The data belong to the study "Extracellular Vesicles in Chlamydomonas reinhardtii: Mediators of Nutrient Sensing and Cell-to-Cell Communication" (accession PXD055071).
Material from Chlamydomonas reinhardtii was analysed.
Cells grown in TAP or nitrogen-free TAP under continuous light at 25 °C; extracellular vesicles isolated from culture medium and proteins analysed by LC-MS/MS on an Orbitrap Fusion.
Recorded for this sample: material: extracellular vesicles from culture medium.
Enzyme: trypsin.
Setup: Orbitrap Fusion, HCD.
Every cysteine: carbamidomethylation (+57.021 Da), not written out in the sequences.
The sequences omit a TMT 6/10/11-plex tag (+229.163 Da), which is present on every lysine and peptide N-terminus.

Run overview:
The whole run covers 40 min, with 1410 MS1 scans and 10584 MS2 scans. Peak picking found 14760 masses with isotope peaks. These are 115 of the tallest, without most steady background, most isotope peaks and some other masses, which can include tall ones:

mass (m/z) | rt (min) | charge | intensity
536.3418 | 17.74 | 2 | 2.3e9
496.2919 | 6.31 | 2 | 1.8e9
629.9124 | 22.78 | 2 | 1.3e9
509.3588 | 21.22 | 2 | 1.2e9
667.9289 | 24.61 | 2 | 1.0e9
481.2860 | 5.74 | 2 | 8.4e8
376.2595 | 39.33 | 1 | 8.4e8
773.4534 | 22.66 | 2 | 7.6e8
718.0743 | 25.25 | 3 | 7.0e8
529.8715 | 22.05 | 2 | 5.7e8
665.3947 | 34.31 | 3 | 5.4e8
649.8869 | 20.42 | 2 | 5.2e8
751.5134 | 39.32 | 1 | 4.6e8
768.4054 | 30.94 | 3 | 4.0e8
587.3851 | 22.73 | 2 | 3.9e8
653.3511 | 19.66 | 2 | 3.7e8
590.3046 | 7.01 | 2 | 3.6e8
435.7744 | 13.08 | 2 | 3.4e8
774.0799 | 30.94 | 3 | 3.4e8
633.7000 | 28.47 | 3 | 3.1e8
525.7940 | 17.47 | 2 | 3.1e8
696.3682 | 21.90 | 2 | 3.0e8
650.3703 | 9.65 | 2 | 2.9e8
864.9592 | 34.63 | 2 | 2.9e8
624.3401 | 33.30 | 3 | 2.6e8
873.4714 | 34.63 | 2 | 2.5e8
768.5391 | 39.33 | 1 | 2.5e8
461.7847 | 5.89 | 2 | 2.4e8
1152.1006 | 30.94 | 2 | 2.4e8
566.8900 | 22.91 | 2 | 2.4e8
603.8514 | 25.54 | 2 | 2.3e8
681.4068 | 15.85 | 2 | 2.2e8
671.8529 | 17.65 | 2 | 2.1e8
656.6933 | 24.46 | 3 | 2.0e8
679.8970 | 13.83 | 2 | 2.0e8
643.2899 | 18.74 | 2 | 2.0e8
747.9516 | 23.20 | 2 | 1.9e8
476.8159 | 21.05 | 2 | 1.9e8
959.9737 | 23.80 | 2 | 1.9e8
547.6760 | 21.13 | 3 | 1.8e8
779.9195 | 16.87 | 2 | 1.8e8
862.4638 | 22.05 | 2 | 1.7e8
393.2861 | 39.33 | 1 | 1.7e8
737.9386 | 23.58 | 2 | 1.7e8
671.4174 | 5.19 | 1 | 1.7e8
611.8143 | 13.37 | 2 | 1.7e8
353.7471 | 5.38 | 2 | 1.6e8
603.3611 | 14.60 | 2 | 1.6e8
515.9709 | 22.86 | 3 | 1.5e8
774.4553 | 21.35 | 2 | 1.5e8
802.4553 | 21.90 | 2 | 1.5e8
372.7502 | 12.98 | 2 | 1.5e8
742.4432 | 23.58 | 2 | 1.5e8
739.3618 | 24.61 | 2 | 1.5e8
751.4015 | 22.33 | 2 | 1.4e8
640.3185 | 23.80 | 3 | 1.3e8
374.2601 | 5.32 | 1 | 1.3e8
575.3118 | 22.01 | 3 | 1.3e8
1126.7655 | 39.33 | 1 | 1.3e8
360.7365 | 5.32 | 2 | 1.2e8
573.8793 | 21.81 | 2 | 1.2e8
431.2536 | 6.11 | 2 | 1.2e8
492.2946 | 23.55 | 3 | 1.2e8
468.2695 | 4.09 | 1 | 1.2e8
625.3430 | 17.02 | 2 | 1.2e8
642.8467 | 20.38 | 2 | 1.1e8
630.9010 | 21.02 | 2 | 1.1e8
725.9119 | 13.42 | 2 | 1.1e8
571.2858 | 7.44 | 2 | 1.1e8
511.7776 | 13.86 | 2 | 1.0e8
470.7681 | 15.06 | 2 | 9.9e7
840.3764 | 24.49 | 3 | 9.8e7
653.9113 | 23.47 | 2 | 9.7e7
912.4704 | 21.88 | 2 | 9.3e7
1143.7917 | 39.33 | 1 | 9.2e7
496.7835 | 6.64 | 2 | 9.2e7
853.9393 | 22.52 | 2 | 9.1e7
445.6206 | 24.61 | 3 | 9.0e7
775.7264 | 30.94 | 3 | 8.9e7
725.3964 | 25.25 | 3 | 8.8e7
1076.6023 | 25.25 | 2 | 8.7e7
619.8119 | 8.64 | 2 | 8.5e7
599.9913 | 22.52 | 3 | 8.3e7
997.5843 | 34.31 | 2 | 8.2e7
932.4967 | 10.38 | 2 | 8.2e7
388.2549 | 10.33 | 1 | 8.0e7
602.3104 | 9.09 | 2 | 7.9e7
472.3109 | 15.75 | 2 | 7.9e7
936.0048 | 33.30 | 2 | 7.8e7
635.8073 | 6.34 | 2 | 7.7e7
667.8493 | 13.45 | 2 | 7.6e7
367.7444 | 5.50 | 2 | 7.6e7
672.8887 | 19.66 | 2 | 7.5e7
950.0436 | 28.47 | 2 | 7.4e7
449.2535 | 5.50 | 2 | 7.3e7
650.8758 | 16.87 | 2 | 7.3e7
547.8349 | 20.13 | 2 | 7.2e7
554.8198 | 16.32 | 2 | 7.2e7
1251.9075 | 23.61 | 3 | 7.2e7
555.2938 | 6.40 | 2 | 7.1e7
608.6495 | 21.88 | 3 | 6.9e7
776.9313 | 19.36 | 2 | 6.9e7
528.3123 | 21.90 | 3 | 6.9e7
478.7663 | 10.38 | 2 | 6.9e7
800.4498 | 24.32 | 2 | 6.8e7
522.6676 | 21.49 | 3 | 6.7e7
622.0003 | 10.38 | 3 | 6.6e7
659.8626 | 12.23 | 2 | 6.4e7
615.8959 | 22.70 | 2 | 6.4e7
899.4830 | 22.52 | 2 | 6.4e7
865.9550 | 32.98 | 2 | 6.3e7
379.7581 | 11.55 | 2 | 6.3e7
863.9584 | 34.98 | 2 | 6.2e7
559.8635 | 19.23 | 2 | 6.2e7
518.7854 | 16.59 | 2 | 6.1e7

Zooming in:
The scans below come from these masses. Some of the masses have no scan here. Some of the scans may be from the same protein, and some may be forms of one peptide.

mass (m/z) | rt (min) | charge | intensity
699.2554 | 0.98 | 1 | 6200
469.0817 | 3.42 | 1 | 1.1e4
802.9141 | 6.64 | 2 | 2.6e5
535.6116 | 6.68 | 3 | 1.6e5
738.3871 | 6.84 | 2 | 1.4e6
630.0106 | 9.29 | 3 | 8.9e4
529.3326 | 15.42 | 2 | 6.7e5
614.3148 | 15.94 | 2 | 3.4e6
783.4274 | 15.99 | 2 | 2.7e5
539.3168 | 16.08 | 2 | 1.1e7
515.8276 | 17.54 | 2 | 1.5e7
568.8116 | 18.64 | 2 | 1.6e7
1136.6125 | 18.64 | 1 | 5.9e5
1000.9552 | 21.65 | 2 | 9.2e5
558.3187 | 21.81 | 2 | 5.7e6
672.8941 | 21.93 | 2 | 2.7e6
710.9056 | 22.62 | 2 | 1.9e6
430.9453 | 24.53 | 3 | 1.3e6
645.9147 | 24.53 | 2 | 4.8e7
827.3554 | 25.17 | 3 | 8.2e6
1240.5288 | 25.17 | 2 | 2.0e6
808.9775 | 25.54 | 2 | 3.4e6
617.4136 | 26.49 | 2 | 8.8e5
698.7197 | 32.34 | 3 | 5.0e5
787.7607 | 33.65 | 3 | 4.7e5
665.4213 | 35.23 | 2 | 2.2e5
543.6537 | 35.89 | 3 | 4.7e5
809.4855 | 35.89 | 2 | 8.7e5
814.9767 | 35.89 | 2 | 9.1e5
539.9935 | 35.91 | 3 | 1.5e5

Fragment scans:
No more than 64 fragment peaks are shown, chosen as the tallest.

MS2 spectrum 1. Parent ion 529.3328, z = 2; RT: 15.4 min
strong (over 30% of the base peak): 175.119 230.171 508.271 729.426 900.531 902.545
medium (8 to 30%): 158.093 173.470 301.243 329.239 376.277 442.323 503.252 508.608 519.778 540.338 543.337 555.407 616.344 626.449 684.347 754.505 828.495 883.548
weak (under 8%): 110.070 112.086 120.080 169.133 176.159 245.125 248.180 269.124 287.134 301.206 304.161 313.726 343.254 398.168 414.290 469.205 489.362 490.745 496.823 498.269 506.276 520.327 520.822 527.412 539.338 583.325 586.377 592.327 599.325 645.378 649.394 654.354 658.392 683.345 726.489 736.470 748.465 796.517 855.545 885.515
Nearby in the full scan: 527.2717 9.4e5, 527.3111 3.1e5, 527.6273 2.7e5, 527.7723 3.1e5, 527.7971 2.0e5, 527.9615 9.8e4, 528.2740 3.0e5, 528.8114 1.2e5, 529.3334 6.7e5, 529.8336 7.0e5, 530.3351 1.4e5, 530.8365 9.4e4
Annotated peaks: 112.09 -> imm(R-NH3), 158.09 -> y_1-NH3, 175.12 -> y_1, 230.17 -> intact tag, 287.13 -> y_2-NH3, 301.24 -> a_1, 304.16 -> y_2, 329.24 -> b_1, 442.32 -> b_2, 503.25 -> y_4, 520.33 -> parent-H2O²⁺, 520.82 -> parent-NH3²⁺, 527.41 -> a_3, 555.41 -> b_3, 616.34 -> y_5, 626.45 -> b_4, 729.43 -> y_6, 754.51 -> b_5, 855.55 -> a_6, 883.55 -> b_6
Proposed sequence: VLIAQER
Reliability: near certain
Alternative assignments: -

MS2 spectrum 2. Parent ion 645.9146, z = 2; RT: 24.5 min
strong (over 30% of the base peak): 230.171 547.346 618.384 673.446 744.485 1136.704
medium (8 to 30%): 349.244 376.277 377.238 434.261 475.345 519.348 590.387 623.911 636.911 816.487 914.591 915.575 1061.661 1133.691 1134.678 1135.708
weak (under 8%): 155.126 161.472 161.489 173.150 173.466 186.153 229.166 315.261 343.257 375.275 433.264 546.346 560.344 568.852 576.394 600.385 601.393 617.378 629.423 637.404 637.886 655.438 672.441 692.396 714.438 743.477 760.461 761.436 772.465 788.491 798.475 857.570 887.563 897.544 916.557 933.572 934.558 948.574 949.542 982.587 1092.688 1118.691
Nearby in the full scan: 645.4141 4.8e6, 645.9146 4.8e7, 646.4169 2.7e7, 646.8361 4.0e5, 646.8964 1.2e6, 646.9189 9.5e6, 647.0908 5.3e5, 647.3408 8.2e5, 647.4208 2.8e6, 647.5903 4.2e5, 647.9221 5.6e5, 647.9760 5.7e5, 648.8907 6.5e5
Annotated peaks: 230.17 -> intact tag, 349.24 -> a_1, 376.28 -> y_1, 377.24 -> b_1, 434.26 -> b_2, 475.35 -> y_2, 519.35 -> a_3, 547.35 -> b_3, 576.39 -> y_3, 590.39 -> a_4, 618.38 -> b_4, 636.91 -> parent-H2O²⁺, 637.40 -> parent-NH3²⁺, 655.44 -> y_4-H2O, 673.45 -> y_4, 744.49 -> y_5, 788.49 -> a_6, 798.48 -> b_6-H2O, 816.49 -> b_6, 857.57 -> y_6, 897.54 -> b_7-H2O, 914.59 -> y_7
Proposed sequence: FGLAPTVK
Reliability: near certain
Alternative assignments: -

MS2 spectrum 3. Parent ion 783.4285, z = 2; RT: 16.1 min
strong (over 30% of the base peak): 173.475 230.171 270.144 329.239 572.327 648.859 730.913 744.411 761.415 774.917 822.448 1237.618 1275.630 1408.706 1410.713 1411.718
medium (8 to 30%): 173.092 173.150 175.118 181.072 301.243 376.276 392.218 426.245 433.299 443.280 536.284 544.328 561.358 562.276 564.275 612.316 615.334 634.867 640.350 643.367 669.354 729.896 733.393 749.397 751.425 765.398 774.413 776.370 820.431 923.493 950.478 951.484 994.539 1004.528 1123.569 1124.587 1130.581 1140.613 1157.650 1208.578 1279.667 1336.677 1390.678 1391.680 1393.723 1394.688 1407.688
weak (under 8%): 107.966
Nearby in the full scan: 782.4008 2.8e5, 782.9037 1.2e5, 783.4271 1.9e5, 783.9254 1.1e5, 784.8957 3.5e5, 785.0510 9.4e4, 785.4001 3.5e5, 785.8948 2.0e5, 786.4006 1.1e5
Annotated peaks: 173.09 -> y_2, 230.17 -> intact tag, 270.14 -> y_3, 301.24 -> a_1, 329.24 -> b_1, 426.25 -> y_4, 443.28 -> b_2, 544.33 -> a_3, 572.33 -> b_3, 612.32 -> y_6, 640.35 -> b_10-NH3²⁺, 643.37 -> b_4, 648.86 -> b_10²⁺, 744.41 -> b_5, 774.41 -> parent-H2O²⁺, 774.92 -> parent-NH3²⁺, 822.45 -> y_8, 923.49 -> y_9, 994.54 -> y_10, 1123.57 -> y_11, 1140.61 -> b_9, 1237.62 -> y_12, 1279.67 -> b_10-NH3
Proposed sequence: VNEATPLGERPPG
Reliability: near certain
Alternative assignments: -

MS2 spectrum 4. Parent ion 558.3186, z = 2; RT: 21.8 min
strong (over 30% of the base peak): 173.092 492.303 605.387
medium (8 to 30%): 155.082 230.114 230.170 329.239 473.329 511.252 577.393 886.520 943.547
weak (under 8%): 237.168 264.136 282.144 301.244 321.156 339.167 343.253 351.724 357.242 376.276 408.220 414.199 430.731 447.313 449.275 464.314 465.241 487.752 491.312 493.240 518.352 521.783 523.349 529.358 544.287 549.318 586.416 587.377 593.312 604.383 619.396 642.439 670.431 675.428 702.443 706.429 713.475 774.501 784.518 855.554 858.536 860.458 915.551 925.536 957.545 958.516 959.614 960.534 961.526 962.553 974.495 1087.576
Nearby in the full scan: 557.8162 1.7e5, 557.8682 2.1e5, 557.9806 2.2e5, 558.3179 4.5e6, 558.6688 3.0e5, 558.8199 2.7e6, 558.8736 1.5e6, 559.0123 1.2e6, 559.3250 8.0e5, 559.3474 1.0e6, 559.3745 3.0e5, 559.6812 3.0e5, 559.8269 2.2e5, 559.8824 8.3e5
Annotated peaks: 155.08 -> y_2-H2O, 173.09 -> y_2, 230.11 -> y_3, 230.17 -> intact tag, 264.14 -> internal PPS-H2O, 282.14 -> internal PPS, 301.24 -> a_1, 329.24 -> b_1, 339.17 -> internal PPSG, 414.20 -> y_5, 492.30 -> b_2, 493.24 -> y_6-H2O, 511.25 -> y_6, 549.32 -> parent-H2O²⁺, 577.39 -> a_3, 587.38 -> b_3-H2O, 605.39 -> b_3, 702.44 -> b_4, 886.52 -> b_6, 915.55 -> a_7, 925.54 -> b_7-H2O, 943.55 -> b_7
Proposed sequence: VYLPPSGPG
Reliability: near certain
Alternative assignments: -

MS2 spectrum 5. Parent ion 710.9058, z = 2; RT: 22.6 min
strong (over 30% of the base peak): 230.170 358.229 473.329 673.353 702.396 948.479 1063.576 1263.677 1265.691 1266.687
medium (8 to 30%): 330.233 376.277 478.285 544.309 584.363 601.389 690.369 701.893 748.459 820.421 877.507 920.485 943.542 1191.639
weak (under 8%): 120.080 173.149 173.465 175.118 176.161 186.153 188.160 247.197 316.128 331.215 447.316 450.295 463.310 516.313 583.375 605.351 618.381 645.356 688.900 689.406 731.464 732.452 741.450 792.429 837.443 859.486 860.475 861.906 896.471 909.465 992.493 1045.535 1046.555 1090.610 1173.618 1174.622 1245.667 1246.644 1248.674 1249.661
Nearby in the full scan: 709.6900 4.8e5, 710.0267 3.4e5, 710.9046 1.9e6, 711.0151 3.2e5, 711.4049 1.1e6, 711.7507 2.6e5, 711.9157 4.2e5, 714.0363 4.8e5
Annotated peaks: 120.08 -> imm(F), 230.17 -> intact tag, 316.13 -> internal WE, 330.23 -> a_1, 358.23 -> b_1, 376.28 -> y_1, 473.33 -> y_2, 516.31 -> a_2, 544.31 -> b_2, 583.38 -> y_3-H2O, 584.36 -> y_3-NH3, 601.39 -> y_3, 645.36 -> a_3, 673.35 -> b_3, 701.89 -> parent-H2O²⁺, 702.40 -> parent-NH3²⁺, 748.46 -> y_4, 792.43 -> a_4, 820.42 -> b_4, 859.49 -> y_5-H2O, 860.48 -> y_5-NH3, 877.51 -> y_5, 920.49 -> a_5, 948.48 -> b_5, 1045.54 -> b_6, 1046.56 -> y_6-NH3, 1063.58 -> y_6
Proposed sequence: QWEFQPK
Reliability: near certain
Alternative assignments: -

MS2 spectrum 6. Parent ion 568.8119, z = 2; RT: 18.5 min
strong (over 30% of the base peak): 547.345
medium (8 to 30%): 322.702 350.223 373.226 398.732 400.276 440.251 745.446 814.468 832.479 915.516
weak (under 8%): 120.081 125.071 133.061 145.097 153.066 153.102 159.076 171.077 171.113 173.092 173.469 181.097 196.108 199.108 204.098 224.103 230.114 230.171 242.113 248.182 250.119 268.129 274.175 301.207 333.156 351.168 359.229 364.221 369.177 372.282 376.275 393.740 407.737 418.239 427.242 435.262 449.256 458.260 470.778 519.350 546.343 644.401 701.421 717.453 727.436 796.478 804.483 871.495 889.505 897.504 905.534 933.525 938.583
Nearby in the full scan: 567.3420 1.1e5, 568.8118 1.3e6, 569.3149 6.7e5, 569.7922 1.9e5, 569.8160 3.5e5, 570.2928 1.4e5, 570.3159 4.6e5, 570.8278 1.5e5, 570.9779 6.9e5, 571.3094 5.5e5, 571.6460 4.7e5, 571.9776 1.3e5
Annotated peaks: 120.08 -> imm(F), 133.06 -> y_2, 145.10 -> internal TA-CO, 171.11 -> internal PT-CO, 173.09 -> internal TA, 181.10 -> internal PT-H2O, 199.11 -> internal PT, 204.10 -> y_3, 230.11 -> internal TAG, 230.17 -> intact tag, 301.21 -> b_1, 372.28 -> a_2, 400.28 -> b_2, 519.35 -> a_3, 547.35 -> b_3, 644.40 -> b_4, 717.45 -> a_5, 727.44 -> b_5-H2O, 745.45 -> b_5, 804.48 -> a_6, 814.47 -> b_6-H2O, 832.48 -> b_6, 905.53 -> a_7, 915.52 -> b_7-H2O, 933.53 -> b_7
Proposed sequence: AVFPTSTAGG
Reliability: near certain
Alternative assignments: -

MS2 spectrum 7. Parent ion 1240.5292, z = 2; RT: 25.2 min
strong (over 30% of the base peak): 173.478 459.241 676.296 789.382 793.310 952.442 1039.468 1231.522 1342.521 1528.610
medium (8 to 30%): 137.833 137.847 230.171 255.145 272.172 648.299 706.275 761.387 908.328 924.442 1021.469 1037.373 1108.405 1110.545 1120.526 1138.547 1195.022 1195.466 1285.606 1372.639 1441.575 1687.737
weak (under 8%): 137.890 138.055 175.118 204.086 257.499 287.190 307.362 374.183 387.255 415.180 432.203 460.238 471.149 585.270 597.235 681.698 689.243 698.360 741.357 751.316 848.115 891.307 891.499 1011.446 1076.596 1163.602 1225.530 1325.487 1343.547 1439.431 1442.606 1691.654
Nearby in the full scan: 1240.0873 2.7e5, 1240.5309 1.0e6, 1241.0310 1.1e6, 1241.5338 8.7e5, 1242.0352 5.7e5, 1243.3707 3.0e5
Annotated peaks: 175.12 -> y_1, 230.17 -> intact tag, 255.15 -> y_2-NH3, 272.17 -> y_2, 287.19 -> b_1, 415.18 -> y_3-NH3, 432.20 -> y_3, 459.24 -> b_3, 648.30 -> a_5, 676.30 -> b_5, 689.24 -> y_5-NH3, 706.28 -> y_5, 789.38 -> b_6, 793.31 -> y_6, 891.31 -> y_7-NH3, 908.33 -> y_7, 924.44 -> a_7, 952.44 -> b_7, 1021.47 -> b_8-H2O, 1037.37 -> y_8, 1039.47 -> b_8, 1108.41 -> y_9, 1110.55 -> a_9, 1120.53 -> b_9-H2O, 1138.55 -> b_9, 1195.47 -> y_10, 1231.52 -> parent-H2O²⁺, 1285.61 -> b_10, 1325.49 -> y_11-NH3, 1342.52 -> y_11, 1372.64 -> b_11, 1441.58 -> y_12, 1528.61 -> y_13, 1687.74 -> b_14, 1691.65 -> y_14
Proposed sequence: GGDGCLYSVFSAEDSNCCPR
Reliability: near certain
Alternative assignments: -

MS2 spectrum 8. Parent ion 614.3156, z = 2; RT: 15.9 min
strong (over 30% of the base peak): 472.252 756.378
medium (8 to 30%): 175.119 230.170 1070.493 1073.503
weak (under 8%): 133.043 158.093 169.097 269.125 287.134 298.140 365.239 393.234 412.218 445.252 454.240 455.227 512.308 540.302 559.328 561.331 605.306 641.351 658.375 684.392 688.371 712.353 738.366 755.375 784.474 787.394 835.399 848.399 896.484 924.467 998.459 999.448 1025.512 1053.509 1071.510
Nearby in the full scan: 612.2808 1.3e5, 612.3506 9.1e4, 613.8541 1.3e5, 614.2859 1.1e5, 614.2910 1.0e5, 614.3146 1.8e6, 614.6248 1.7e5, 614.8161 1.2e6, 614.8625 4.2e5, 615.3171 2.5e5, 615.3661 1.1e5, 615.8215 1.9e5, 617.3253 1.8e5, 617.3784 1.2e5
Annotated peaks: 158.09 -> y_1-NH3, 169.10 -> internal PA, 175.12 -> y_1, 230.17 -> intact tag, 287.13 -> y_2-NH3, 298.14 -> internal PAE, 365.24 -> a_1, 393.23 -> b_1, 454.24 -> y_4-H2O, 455.23 -> y_4-NH3, 472.25 -> y_4, 512.31 -> a_2, 540.30 -> b_2, 605.31 -> parent-H2O²⁺, 641.35 -> b_3, 738.37 -> b_4-H2O, 756.38 -> b_4, 835.40 -> y_7, 924.47 -> b_6, 1025.51 -> a_7, 1053.51 -> b_7
Proposed sequence: YFTDPAER
Reliability: near certain
Alternative assignments: -

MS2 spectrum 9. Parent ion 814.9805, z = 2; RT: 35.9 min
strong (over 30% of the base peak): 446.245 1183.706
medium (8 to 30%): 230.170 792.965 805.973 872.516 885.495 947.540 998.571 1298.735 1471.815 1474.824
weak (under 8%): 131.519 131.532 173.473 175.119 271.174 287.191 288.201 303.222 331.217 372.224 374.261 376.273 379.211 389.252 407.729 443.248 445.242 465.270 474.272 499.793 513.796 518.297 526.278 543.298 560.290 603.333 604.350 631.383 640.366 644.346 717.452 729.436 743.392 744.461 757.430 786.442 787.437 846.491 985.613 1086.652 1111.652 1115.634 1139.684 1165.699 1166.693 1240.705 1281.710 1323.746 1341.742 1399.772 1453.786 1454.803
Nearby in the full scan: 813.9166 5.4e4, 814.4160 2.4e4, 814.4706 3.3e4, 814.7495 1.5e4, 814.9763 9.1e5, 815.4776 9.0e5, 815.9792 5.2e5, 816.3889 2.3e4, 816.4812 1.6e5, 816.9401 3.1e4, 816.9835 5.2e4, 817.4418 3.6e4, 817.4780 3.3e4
Annotated peaks: 175.12 -> y_1, 230.17 -> intact tag, 271.17 -> y_2-NH3, 288.20 -> y_2, 303.22 -> a_1, 331.22 -> b_1, 372.22 -> y_3-NH3, 389.25 -> y_3, 446.25 -> b_2, 518.30 -> y_4, 543.30 -> b_3, 631.38 -> y_5, 644.35 -> b_4, 729.44 -> a_5, 744.46 -> y_6, 757.43 -> b_5, 805.97 -> parent-H2O²⁺, 872.52 -> y_8, 885.50 -> b_7, 985.61 -> y_9, 998.57 -> b_8, 1086.65 -> y_10, 1111.65 -> b_9, 1165.70 -> y_11-H2O, 1166.69 -> y_11-NH3, 1183.71 -> y_11, 1240.71 -> b_10, 1281.71 -> y_12-NH3, 1298.74 -> y_12, 1323.75 -> b_11-H2O, 1341.74 -> b_11, 1454.80 -> b_12
Proposed sequence: TDPTLGALLETLR
Reliability: very likely
Alternative assignments: -

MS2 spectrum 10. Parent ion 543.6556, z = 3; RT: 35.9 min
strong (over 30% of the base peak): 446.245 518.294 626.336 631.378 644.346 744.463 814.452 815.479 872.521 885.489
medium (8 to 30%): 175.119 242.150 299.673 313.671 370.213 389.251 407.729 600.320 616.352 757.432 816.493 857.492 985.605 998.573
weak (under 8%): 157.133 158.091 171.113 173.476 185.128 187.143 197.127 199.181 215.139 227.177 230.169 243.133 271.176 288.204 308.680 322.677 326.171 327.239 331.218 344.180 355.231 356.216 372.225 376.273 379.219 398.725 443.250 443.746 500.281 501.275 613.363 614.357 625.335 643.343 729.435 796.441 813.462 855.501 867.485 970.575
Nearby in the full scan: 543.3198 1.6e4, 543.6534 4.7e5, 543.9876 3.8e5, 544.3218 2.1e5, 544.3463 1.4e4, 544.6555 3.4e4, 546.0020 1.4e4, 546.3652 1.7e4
Same neutral mass as scan 9, in a different charge state and at about the same time. The peaks in common include that scan's y_1, y_2, y_3, y_4, y_5, y_6, y_8 and y_9.
Annotated peaks: 157.13 -> internal AL-CO, 158.09 -> y_1-NH3, 171.11 -> internal LG, 175.12 -> y_1, 185.13 -> internal AL, 187.14 -> internal TL-CO, 197.13 -> internal TL-H2O, 199.18 -> internal LL-CO, 215.14 -> internal TL, 227.18 -> internal LL, 230.17 -> intact tag, 242.15 -> internal LGA, 243.13 -> internal LE, 271.18 -> y_2-NH3, 288.20 -> y_2, 326.17 -> internal LET-H2O, 331.22 -> b_1, 344.18 -> internal LET, 356.22 -> internal LLE, 372.23 -> y_3-NH3, 389.25 -> y_3, 446.25 -> b_2, 500.28 -> y_4-H2O, 518.29 -> y_4, 613.36 -> y_5-H2O, 614.36 -> y_5-NH3, 616.35 -> a_4, 626.34 -> b_4-H2O, 631.38 -> y_5, 644.35 -> b_4, 729.44 -> a_5, 744.46 -> y_6, 757.43 -> b_5, 796.44 -> b_6-H2O, 814.45 -> b_6, 855.50 -> y_8-NH3, 857.49 -> a_7, 867.49 -> b_7-H2O, 872.52 -> y_8, 885.49 -> b_7, 970.58 -> a_8, 985.61 -> y_9, 998.57 -> b_8
Proposed sequence: TDPTLGALLETLR
Reliability: near certain
Alternative assignments: -

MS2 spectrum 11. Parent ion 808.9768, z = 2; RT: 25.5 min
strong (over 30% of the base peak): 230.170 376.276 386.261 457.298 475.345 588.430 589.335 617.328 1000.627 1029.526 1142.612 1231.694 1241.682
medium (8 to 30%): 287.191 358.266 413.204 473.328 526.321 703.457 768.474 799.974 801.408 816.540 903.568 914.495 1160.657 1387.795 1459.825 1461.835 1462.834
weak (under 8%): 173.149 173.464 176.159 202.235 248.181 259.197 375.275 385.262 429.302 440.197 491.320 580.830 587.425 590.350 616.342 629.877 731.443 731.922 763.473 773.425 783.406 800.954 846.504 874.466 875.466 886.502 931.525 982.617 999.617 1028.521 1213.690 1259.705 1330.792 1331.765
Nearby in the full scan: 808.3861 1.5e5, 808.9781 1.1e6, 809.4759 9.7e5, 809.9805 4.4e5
Annotated peaks: 230.17 -> intact tag, 259.20 -> a_1, 287.19 -> b_1, 358.27 -> a_2, 376.28 -> y_1, 386.26 -> b_2, 413.20 -> internal PSLD, 429.30 -> a_3, 457.30 -> b_3, 475.35 -> y_2, 580.83 -> y_8²⁺, 588.43 -> y_3, 589.34 -> a_4, 617.33 -> b_4, 703.46 -> y_4, 783.41 -> b_6-H2O, 799.97 -> parent-H2O²⁺, 801.41 -> b_6, 816.54 -> y_5, 886.50 -> a_7, 903.57 -> y_6, 914.50 -> b_7, 982.62 -> y_7-H2O, 1000.63 -> y_7, 1029.53 -> b_8, 1142.61 -> b_9, 1160.66 -> y_8, 1213.69 -> y_9-H2O, 1231.69 -> y_9, 1241.68 -> b_10
Proposed sequence: GVACPSLDIVK
Reliability: near certain
Alternative assignments: -

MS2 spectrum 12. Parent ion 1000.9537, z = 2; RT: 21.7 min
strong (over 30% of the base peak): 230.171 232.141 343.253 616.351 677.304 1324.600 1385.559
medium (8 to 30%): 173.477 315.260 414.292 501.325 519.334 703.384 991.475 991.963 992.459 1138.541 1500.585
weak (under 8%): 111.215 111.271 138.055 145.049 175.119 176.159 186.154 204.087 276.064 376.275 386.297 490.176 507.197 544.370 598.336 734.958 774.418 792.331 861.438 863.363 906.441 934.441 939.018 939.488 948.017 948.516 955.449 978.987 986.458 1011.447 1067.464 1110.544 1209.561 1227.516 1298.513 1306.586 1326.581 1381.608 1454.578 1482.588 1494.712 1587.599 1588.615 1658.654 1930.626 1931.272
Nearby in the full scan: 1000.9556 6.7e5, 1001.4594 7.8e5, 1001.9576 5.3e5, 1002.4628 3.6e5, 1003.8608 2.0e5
Annotated peaks: 175.12 -> y_1, 230.17 -> intact tag, 232.14 -> y_2, 276.06 -> internal CD, 315.26 -> a_1, 343.25 -> b_1, 386.30 -> a_2, 414.29 -> b_2, 490.18 -> y_4-NH3, 501.33 -> b_3, 507.20 -> y_4, 598.34 -> b_4-H2O, 616.35 -> b_4, 677.30 -> y_6, 703.38 -> b_5, 774.42 -> b_6, 792.33 -> y_7, 863.36 -> y_8, 934.44 -> b_7, 991.48 -> b_8, 991.96 -> parent-H2O²⁺, 992.46 -> parent-H2O²⁺+i, 1067.46 -> y_10, 1110.54 -> a_9, 1138.54 -> b_9, 1209.56 -> b_10, 1298.51 -> y_12, 1306.59 -> b_11-H2O, 1324.60 -> b_11, 1381.61 -> b_12, 1385.56 -> y_13, 1482.59 -> y_14-H2O, 1494.71 -> b_13, 1500.59 -> y_14, 1587.60 -> y_15, 1588.62 -> y_15+i, 1658.65 -> y_16
Proposed sequence: LASN[Deamidated]SACGFADGLCDGR
Reliability: near certain
Alternative assignments: -

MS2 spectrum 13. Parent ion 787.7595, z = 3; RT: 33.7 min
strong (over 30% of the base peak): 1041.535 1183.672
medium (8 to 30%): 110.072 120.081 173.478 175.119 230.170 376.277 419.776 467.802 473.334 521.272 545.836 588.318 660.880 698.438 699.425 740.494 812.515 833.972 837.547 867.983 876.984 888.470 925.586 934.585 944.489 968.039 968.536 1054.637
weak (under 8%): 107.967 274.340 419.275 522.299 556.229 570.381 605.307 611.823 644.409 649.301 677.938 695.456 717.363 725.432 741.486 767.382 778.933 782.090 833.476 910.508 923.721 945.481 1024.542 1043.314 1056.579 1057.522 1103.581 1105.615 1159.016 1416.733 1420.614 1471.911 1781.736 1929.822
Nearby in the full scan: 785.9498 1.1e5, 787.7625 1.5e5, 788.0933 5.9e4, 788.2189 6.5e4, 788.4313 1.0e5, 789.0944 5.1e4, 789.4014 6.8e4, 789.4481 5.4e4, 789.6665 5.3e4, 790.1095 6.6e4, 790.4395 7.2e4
Annotated peaks: 110.07 -> imm(H), 175.12 -> y_1, 230.17 -> intact tag, 521.27 -> y_10²⁺, 570.38 -> b_3, 588.32 -> y_5, 660.88 -> b_9²⁺, 699.43 -> b_4, 717.36 -> y_6, 782.09 -> parent-NH3³⁺, 812.52 -> b_5, 925.59 -> b_6, 944.49 -> y_9, 1041.54 -> y_10, 1054.64 -> b_7, 1183.67 -> b_8
Proposed sequence: NLLEILEEHPGGLEGEQVR
Reliability: near certain
Alternative assignments: -

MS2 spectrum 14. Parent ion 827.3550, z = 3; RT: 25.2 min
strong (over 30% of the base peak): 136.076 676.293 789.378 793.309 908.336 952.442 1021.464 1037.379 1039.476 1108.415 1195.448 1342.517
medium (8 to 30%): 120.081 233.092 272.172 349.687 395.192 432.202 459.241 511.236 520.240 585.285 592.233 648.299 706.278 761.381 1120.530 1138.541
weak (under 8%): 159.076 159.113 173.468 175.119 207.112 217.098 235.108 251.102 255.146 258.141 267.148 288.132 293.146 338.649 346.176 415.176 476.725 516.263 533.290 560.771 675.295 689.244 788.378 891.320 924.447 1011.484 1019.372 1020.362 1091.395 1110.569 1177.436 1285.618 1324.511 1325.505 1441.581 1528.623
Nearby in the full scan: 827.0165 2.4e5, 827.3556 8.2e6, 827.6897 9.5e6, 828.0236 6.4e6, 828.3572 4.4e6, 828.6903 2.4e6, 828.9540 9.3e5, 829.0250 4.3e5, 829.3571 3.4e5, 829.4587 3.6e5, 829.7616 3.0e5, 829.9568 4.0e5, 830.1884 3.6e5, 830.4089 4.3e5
Same neutral mass as scan 7, in a different charge state and at about the same time. The peaks in common include that scan's y_6, y_7, y_8, y_9, y_10, y_11, y_12 and y_13.
Annotated peaks: 120.08 -> imm(F), 136.08 -> imm(Y), 159.08 -> internal SA, 175.12 -> y_1, 207.11 -> internal FS-CO, 217.10 -> internal FS-H2O, 233.09 -> internal YS-H2O, 235.11 -> internal FS, 251.10 -> internal YS, 255.15 -> y_2-NH3, 272.17 -> y_2, 415.18 -> y_3-NH3, 432.20 -> y_3, 459.24 -> b_3, 516.26 -> b_4, 592.23 -> y_4, 648.30 -> a_5, 676.29 -> b_5, 689.24 -> y_5-NH3, 706.28 -> y_5, 761.38 -> a_6, 789.38 -> b_6, 793.31 -> y_6, 908.34 -> y_7, 924.45 -> a_7, 952.44 -> b_7, 1011.48 -> a_8, 1019.37 -> y_8-H2O, 1020.36 -> y_8-NH3, 1021.46 -> b_8-H2O, 1037.38 -> y_8, 1039.48 -> b_8, 1091.40 -> y_9-NH3, 1108.42 -> y_9, 1120.53 -> b_9-H2O, 1138.54 -> b_9, 1177.44 -> y_10-H2O, 1195.45 -> y_10, 1285.62 -> b_10, 1324.51 -> y_11-H2O, 1342.52 -> y_11, 1441.58 -> y_12, 1528.62 -> y_13
Proposed sequence: GGDGCLYSVFSAEDSNCCPR
Reliability: near certain
Alternative assignments: -

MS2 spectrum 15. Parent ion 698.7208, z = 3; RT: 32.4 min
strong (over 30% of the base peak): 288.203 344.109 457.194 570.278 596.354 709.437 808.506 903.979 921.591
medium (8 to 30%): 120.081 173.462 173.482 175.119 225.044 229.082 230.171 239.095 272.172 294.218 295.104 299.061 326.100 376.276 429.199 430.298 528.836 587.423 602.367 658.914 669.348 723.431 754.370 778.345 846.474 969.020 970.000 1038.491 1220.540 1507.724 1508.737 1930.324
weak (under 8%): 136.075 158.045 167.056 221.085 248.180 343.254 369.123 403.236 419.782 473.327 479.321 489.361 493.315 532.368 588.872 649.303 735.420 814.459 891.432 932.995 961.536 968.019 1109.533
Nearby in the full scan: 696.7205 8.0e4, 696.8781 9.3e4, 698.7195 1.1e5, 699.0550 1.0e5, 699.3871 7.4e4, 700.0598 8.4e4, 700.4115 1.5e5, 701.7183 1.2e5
Annotated peaks: 120.08 -> imm(F), 175.12 -> y_1, 230.17 -> intact tag, 288.20 -> y_2, 294.22 -> b_1²⁺, 403.24 -> y_3, 419.78 -> b_4²⁺, 493.32 -> b_5²⁺, 528.84 -> b_6²⁺, 587.42 -> b_1, 602.37 -> b_7²⁺, 649.30 -> y_5, 658.91 -> b_8²⁺, 723.43 -> b_9²⁺, 754.37 -> y_13²⁺, 778.35 -> y_6, 846.47 -> b_11²⁺, 891.43 -> y_7, 903.98 -> b_12²⁺, 1038.49 -> y_8, 1109.53 -> y_9, 1507.72 -> y_13, 1508.74 -> y_13+i
Proposed sequence: KPPGFAFIEMDDLR
Reliability: near certain
Alternative assignments: -

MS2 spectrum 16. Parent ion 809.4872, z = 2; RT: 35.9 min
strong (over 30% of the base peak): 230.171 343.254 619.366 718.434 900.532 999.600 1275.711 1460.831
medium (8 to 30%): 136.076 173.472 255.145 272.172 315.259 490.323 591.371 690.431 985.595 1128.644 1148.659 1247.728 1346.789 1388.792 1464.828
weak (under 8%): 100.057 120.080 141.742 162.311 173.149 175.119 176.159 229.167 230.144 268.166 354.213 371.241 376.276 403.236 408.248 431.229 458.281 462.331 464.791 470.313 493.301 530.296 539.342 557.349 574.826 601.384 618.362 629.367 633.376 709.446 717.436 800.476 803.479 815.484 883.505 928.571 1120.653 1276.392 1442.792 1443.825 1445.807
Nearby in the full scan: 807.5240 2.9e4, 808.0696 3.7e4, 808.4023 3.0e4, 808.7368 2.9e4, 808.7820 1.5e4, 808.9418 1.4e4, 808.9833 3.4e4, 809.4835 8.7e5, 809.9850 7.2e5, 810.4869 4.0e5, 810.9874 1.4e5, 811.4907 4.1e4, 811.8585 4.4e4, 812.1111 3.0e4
Annotated peaks: 120.08 -> imm(F), 136.08 -> imm(Y), 175.12 -> y_1, 230.17 -> intact tag, 255.15 -> y_2-NH3, 268.17 -> internal PLG, 272.17 -> y_2, 315.26 -> a_1, 343.25 -> b_1, 354.21 -> y_3-NH3, 371.24 -> y_3, 431.23 -> internal PLGY, 462.33 -> a_2, 470.31 -> y_4, 490.32 -> b_2, 530.30 -> internal PLGYV, 591.37 -> a_3, 619.37 -> b_3, 629.37 -> internal PLGYVV, 633.38 -> y_5, 718.43 -> b_4, 800.48 -> parent-H2O²⁺, 803.48 -> y_7, 815.48 -> b_5, 883.51 -> y_8-NH3, 900.53 -> y_8, 928.57 -> b_6, 985.60 -> b_7, 999.60 -> y_9, 1128.64 -> y_10, 1148.66 -> b_8, 1247.73 -> b_9, 1275.71 -> y_11, 1346.79 -> b_10
Proposed sequence: IFEVPLGYVVPR
Reliability: very likely
Alternative assignments: -

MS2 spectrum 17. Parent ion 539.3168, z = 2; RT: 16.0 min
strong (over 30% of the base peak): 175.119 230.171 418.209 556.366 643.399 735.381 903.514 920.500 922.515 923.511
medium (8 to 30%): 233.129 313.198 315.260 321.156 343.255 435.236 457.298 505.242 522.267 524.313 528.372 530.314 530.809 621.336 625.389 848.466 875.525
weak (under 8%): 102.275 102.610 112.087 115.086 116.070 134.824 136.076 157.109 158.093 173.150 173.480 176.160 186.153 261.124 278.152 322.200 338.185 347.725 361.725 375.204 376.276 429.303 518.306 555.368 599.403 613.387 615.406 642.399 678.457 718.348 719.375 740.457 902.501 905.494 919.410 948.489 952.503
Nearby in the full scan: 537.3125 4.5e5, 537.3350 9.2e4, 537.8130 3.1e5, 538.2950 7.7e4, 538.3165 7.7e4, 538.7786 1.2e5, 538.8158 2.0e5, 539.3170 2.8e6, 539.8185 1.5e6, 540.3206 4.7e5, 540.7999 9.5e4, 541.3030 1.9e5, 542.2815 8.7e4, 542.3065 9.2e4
Annotated peaks: 112.09 -> imm(R-NH3), 136.08 -> imm(Y), 157.11 -> y_1-H2O, 158.09 -> y_1-NH3, 175.12 -> y_1, 230.17 -> intact tag, 233.13 -> internal PY-CO, 261.12 -> internal PY, 315.26 -> a_1, 321.16 -> y_2-NH3, 338.19 -> y_2, 343.26 -> b_1, 418.21 -> y_3-NH3, 429.30 -> a_2, 435.24 -> y_3, 457.30 -> b_2, 505.24 -> y_4-NH3, 522.27 -> y_4, 528.37 -> a_3, 530.31 -> parent-H2O²⁺, 530.81 -> parent-NH3²⁺, 556.37 -> b_3, 615.41 -> a_4, 621.34 -> y_5, 625.39 -> b_4-H2O, 643.40 -> b_4, 718.35 -> y_6-NH3, 735.38 -> y_6, 740.46 -> b_5, 875.53 -> a_6, 903.51 -> b_6
Proposed sequence: LNVSPYR
Reliability: near certain
Alternative assignments: -

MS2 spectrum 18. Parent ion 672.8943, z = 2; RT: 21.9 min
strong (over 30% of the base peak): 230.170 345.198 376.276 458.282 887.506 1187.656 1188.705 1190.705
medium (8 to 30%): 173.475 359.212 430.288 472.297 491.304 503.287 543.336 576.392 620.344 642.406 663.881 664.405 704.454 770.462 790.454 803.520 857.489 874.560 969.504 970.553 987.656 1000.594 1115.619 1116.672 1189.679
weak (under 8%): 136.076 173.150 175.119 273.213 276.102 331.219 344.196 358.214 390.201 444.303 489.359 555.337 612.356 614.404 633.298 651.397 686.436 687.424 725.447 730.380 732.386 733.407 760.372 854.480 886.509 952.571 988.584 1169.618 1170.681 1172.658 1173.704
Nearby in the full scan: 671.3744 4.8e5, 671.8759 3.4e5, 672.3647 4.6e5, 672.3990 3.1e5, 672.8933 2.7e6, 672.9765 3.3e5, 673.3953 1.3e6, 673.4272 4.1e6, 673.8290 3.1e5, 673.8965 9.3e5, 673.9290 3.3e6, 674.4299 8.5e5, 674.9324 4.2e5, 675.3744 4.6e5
Annotated peaks: 230.17 -> intact tag, 345.20 -> b_1, 358.21 -> y_4-H2O²⁺, 376.28 -> y_1, 430.29 -> a_2, 458.28 -> b_2, 491.30 -> y_2, 555.34 -> b_3, 612.36 -> b_4, 620.34 -> y_3, 663.88 -> parent-H2O²⁺, 725.45 -> b_5, 790.45 -> y_5, 854.48 -> b_6, 887.51 -> y_6, 969.50 -> b_7, 1000.59 -> y_7
Proposed sequence: DIPGLEDK
Reliability: near certain
Alternative assignments: -
Probably co-isolated: ELAVQSLK, charge 2, m/z 673.43; its peaks: 472.30 -> b_2, 489.36 -> y_2, 543.34 -> b_3, 576.39 -> y_3, 642.41 -> b_4, 704.45 -> y_4, 770.46 -> b_5, 803.52 -> y_5, 874.56 -> y_6

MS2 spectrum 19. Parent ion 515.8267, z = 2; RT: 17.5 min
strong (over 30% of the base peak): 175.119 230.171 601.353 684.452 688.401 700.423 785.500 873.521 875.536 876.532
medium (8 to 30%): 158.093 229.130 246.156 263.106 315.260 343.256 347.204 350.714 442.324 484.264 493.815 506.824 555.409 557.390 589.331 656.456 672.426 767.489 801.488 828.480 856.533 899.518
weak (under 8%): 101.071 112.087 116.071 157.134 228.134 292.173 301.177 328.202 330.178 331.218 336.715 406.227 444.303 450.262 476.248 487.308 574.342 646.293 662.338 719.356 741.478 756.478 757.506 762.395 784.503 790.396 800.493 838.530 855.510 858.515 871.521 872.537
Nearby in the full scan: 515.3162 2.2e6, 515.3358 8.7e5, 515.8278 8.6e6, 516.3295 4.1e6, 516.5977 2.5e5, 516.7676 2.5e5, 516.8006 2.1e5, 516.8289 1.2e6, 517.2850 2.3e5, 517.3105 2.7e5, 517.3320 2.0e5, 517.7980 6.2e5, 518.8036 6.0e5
Annotated peaks: 112.09 -> imm(R-NH3), 158.09 -> y_1-NH3, 175.12 -> y_1, 229.13 -> y_2-NH3, 230.17 -> intact tag, 246.16 -> y_2, 315.26 -> a_1, 330.18 -> y_3-NH3, 343.26 -> b_1, 347.20 -> y_3, 442.32 -> b_2, 476.25 -> y_4, 506.82 -> parent-H2O²⁺, 555.41 -> b_3, 589.33 -> y_5, 656.46 -> a_4, 684.45 -> b_4, 688.40 -> y_6, 757.51 -> a_5, 767.49 -> b_5-H2O, 785.50 -> b_5, 838.53 -> b_6-H2O, 856.53 -> b_6
Proposed sequence: IVLETAR
Reliability: near certain
Alternative assignments: -

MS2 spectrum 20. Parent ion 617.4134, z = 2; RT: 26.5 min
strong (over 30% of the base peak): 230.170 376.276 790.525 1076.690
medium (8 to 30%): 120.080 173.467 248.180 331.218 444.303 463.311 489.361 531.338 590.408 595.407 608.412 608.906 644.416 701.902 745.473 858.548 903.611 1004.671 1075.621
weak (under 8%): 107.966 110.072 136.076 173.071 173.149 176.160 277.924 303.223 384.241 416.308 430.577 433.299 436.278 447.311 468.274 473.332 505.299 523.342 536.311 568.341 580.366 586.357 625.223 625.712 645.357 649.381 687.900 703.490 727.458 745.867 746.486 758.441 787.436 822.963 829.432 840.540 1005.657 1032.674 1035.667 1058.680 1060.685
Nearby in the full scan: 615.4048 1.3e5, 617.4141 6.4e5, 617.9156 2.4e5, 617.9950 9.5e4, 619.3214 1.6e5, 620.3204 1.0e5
Annotated peaks: 230.17 -> intact tag, 303.22 -> a_1, 331.22 -> b_1, 376.28 -> y_1, 416.31 -> a_2, 444.30 -> b_2, 489.36 -> y_2, 531.34 -> b_3, 590.41 -> y_3, 608.41 -> parent-H2O²⁺, 608.91 -> parent-NH3²⁺, 644.42 -> b_4, 703.49 -> y_4, 727.46 -> b_5-H2O, 745.47 -> b_5, 790.53 -> y_5, 840.54 -> b_6-H2O, 858.55 -> b_6, 903.61 -> y_6
Proposed sequence: TLSLTLK
Reliability: near certain
Alternative assignments: -

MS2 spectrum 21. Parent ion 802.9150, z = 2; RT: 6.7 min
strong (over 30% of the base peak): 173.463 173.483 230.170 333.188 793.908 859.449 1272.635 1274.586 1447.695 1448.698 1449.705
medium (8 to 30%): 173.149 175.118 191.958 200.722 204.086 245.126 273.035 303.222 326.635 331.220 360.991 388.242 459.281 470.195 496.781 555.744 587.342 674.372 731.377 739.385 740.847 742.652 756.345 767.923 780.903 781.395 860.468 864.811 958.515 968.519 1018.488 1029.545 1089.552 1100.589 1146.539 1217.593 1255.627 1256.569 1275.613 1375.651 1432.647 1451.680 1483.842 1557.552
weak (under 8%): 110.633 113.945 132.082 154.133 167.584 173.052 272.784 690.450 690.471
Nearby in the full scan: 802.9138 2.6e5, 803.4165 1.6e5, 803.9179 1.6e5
Annotated peaks: 175.12 -> y_1, 230.17 -> intact tag, 245.13 -> y_2-NH3, 303.22 -> a_1, 331.22 -> b_1, 333.19 -> y_3, 388.24 -> b_2, 459.28 -> b_3, 587.34 -> b_5, 674.37 -> b_6, 731.38 -> b_7, 793.91 -> parent-H2O²⁺, 859.45 -> b_8, 958.52 -> b_9, 1018.49 -> y_11, 1029.55 -> b_10, 1100.59 -> b_11, 1146.54 -> y_13, 1217.59 -> y_14, 1255.63 -> b_13-NH3, 1272.64 -> b_13, 1274.59 -> y_15
Proposed sequence: TGAGASGQVAAGDASR
Reliability: near certain
Alternative assignments: -

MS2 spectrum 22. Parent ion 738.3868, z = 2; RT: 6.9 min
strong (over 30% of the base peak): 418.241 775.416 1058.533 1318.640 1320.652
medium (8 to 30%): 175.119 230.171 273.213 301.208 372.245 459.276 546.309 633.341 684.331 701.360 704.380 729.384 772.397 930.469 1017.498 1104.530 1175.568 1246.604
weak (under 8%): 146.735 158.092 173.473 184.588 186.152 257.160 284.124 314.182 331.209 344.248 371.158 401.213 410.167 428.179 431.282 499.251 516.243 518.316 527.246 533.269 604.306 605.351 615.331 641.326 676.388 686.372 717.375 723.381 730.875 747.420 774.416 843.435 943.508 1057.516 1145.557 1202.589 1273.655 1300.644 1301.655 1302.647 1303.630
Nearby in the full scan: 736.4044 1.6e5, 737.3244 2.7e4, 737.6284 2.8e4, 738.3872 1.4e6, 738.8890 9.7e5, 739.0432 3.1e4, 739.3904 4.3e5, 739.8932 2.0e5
Annotated peaks: 158.09 -> y_1-NH3, 175.12 -> y_1, 230.17 -> intact tag, 257.16 -> y_2-NH3, 273.21 -> a_1, 284.12 -> internal PAD, 301.21 -> b_1, 314.18 -> y_3-NH3, 331.21 -> y_3, 344.25 -> a_2, 371.16 -> internal PADS, 372.25 -> b_2, 401.21 -> y_4-NH3, 418.24 -> y_4, 428.18 -> internal PADSG, 431.28 -> a_3, 459.28 -> b_3, 516.24 -> y_5-NH3, 518.32 -> a_4, 527.25 -> internal PADSGV, 533.27 -> y_5, 546.31 -> b_4, 604.31 -> y_6, 605.35 -> a_5, 615.33 -> b_5-H2O, 633.34 -> b_5, 676.39 -> a_6, 684.33 -> y_7-NH3, 686.37 -> b_6-H2O, 701.36 -> y_7, 704.38 -> b_6, 729.38 -> parent-H2O²⁺, 747.42 -> a_7, 772.40 -> y_8, 775.42 -> b_7, 843.44 -> y_9, 930.47 -> y_10, 943.51 -> b_9, 1017.50 -> y_11, 1058.53 -> b_10, 1104.53 -> y_12, 1145.56 -> b_11, 1175.57 -> y_13, 1202.59 -> b_12, 1273.66 -> a_13, 1301.66 -> b_13, 1302.65 -> b_13+i
Proposed sequence: AASSSAAPADSGVR
Reliability: near certain
Alternative assignments: -

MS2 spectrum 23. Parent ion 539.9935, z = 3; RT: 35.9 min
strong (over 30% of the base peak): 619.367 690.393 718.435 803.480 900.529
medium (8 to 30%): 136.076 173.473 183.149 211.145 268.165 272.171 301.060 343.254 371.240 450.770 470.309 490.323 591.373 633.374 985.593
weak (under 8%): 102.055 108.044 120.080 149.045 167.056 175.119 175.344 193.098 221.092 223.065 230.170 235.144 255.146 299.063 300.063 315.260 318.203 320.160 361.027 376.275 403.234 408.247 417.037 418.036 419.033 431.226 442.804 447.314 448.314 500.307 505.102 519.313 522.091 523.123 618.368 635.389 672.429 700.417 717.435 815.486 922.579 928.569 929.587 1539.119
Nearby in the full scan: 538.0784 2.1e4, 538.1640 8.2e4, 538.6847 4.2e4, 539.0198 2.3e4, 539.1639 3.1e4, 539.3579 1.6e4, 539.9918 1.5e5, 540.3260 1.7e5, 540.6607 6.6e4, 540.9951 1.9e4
Same neutral mass as scan 16, at another charge and at about the same time. The peaks in common include scan 16's b_7, y_1, y_2, y_3, y_4, y_5, y_7 and y_8.
Annotated peaks: 102.06 -> imm(E), 120.08 -> imm(F), 136.08 -> imm(Y), 175.12 -> y_1, 183.15 -> internal PL-CO, 193.10 -> internal GY-CO, 211.15 -> internal PL, 221.09 -> internal GY, 230.17 -> intact tag, 255.15 -> y_2-NH3, 268.17 -> internal PLG, 272.17 -> y_2, 315.26 -> a_1, 320.16 -> internal GYV, 343.25 -> b_1, 371.24 -> y_3, 431.23 -> internal PLGY, 450.77 -> y_8²⁺, 470.31 -> y_4, 490.32 -> b_2, 500.31 -> y_9²⁺, 591.37 -> a_3, 619.37 -> b_3, 633.37 -> y_5, 690.39 -> y_6, 700.42 -> b_4-H2O, 718.44 -> b_4, 803.48 -> y_7, 815.49 -> b_5, 900.53 -> y_8, 928.57 -> b_6, 985.59 -> b_7
Proposed sequence: IFEVPLGYVVPR
Reliability: near certain
Alternative assignments: -

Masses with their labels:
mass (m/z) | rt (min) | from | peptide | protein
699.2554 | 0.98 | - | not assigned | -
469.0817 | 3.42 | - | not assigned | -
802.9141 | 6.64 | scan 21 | TGAGASGQVAAGDASR | Uncharacterized protein (A0A2K3D8Z7)
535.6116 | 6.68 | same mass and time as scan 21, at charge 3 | TGAGASGQVAAGDASR | Uncharacterized protein (A0A2K3D8Z7)
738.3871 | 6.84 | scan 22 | AASSSAAPADSGVR | Protein kinase domain-containing protein (A0A2K3D5B0)
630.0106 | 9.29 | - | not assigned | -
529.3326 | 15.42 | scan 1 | VLIAQER | Uncharacterized protein (A0A2K3D8Z7)
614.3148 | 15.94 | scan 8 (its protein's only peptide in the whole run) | YFTDPAER | Cyanobacterial aminoacyl-tRNA synthetase CAAD domain-containing protein (A8IAW5) (rests on one peptide)
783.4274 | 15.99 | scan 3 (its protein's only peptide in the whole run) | VNEATPLGERPPG | RRM domain-containing protein (A0A2K3DDE6) (rests on one peptide)
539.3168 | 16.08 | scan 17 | LNVSPYR | Pherophorin domain-containing protein (A0A2K3DUA6)
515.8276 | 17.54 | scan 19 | IVLETAR | H(+)-transporting two-sector ATPase (A8I164)
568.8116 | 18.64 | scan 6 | AVFPTSTAGG | Pherophorin domain-containing protein (A0A2K3DUA6)
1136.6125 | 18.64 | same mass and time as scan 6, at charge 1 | AVFPTSTAGG | Pherophorin domain-containing protein (A0A2K3DUA6)
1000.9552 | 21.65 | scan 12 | LASN[Deamidated]SACGFADGLCDGR | Pherophorin domain-containing protein (A0A2K3DUA6)
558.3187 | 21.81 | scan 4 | VYLPPSGPG | Pherophorin domain-containing protein (A0A2K3DUA6)
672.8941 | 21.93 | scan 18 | DIPGLEDK | Carboxypeptidase (A0A2K3CRC1)
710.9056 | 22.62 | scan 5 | QWEFQPK | H(+)-transporting two-sector ATPase (A8I164)
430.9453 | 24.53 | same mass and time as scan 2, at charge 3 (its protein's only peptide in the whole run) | FGLAPTVK | PSAK (rests on one peptide)
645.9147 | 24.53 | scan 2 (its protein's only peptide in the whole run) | FGLAPTVK | PSAK (rests on one peptide)
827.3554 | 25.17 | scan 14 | GGDGCLYSVFSAEDSNCCPR | Pherophorin domain-containing protein (A0A2K3DUA6)
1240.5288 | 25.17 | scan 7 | GGDGCLYSVFSAEDSNCCPR | Pherophorin domain-containing protein (A0A2K3DUA6)
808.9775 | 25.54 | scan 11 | GVACPSLDIVK | H(+)-transporting two-sector ATPase (A8I164)
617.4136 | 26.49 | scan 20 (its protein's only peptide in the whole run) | TLSLTLK | ch1 (rests on one peptide)
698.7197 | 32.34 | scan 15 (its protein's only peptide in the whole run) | KPPGFAFIEMDDLR | Uncharacterized protein (A8JDG6) (rests on one peptide)
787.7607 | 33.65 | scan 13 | NLLEILEEHPGGLEGEQVR | Protein kinase domain-containing protein (A0A2K3D5B0)
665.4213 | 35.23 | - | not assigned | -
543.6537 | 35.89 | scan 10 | TDPTLGALLETLR | Carboxypeptidase (A0A2K3CRC1)
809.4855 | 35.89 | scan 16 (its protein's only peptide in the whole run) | IFEVPLGYVVPR | COX90 (rests on one peptide)
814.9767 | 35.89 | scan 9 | TDPTLGALLETLR | Carboxypeptidase (A0A2K3CRC1)
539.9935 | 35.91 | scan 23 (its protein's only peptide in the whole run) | IFEVPLGYVVPR | COX90 (rests on one peptide)

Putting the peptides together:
- Scans 1 and 21: 2 peptides of Uncharacterized protein (CHLRE_10g418800v5, A0A2K3D8Z7). These scans cover residues 1785-1791 and 3088-3103 of its 3370 residues.
- Scans 4, 6, 7, 12, 14 and 17: 5 peptides of Pherophorin domain-containing protein (CHLRE_04g221450v5, A0A2K3DUA6). These scans cover residues 234-242, 486-495, 583-589 and 710-746 of its 756 residues.
- Scans 5, 11 and 19: 3 peptides of H(+)-transporting two-sector ATPase (CHLRE_10g461050v5, A8I164). These scans cover residues 115-132 and 501-507 of its 616 residues.
- Scans 9, 10 and 18: 2 peptides of Carboxypeptidase (CHLRE_17g734900v5, A0A2K3CRC1). These scans cover residues 86-98 and 491-498 of its 556 residues.
- Scans 13 and 22: 2 peptides of Protein kinase domain-containing protein (CHLRE_12g538300v5, A0A2K3D5B0). These scans cover residues 104-122 and 325-338 of its 640 residues.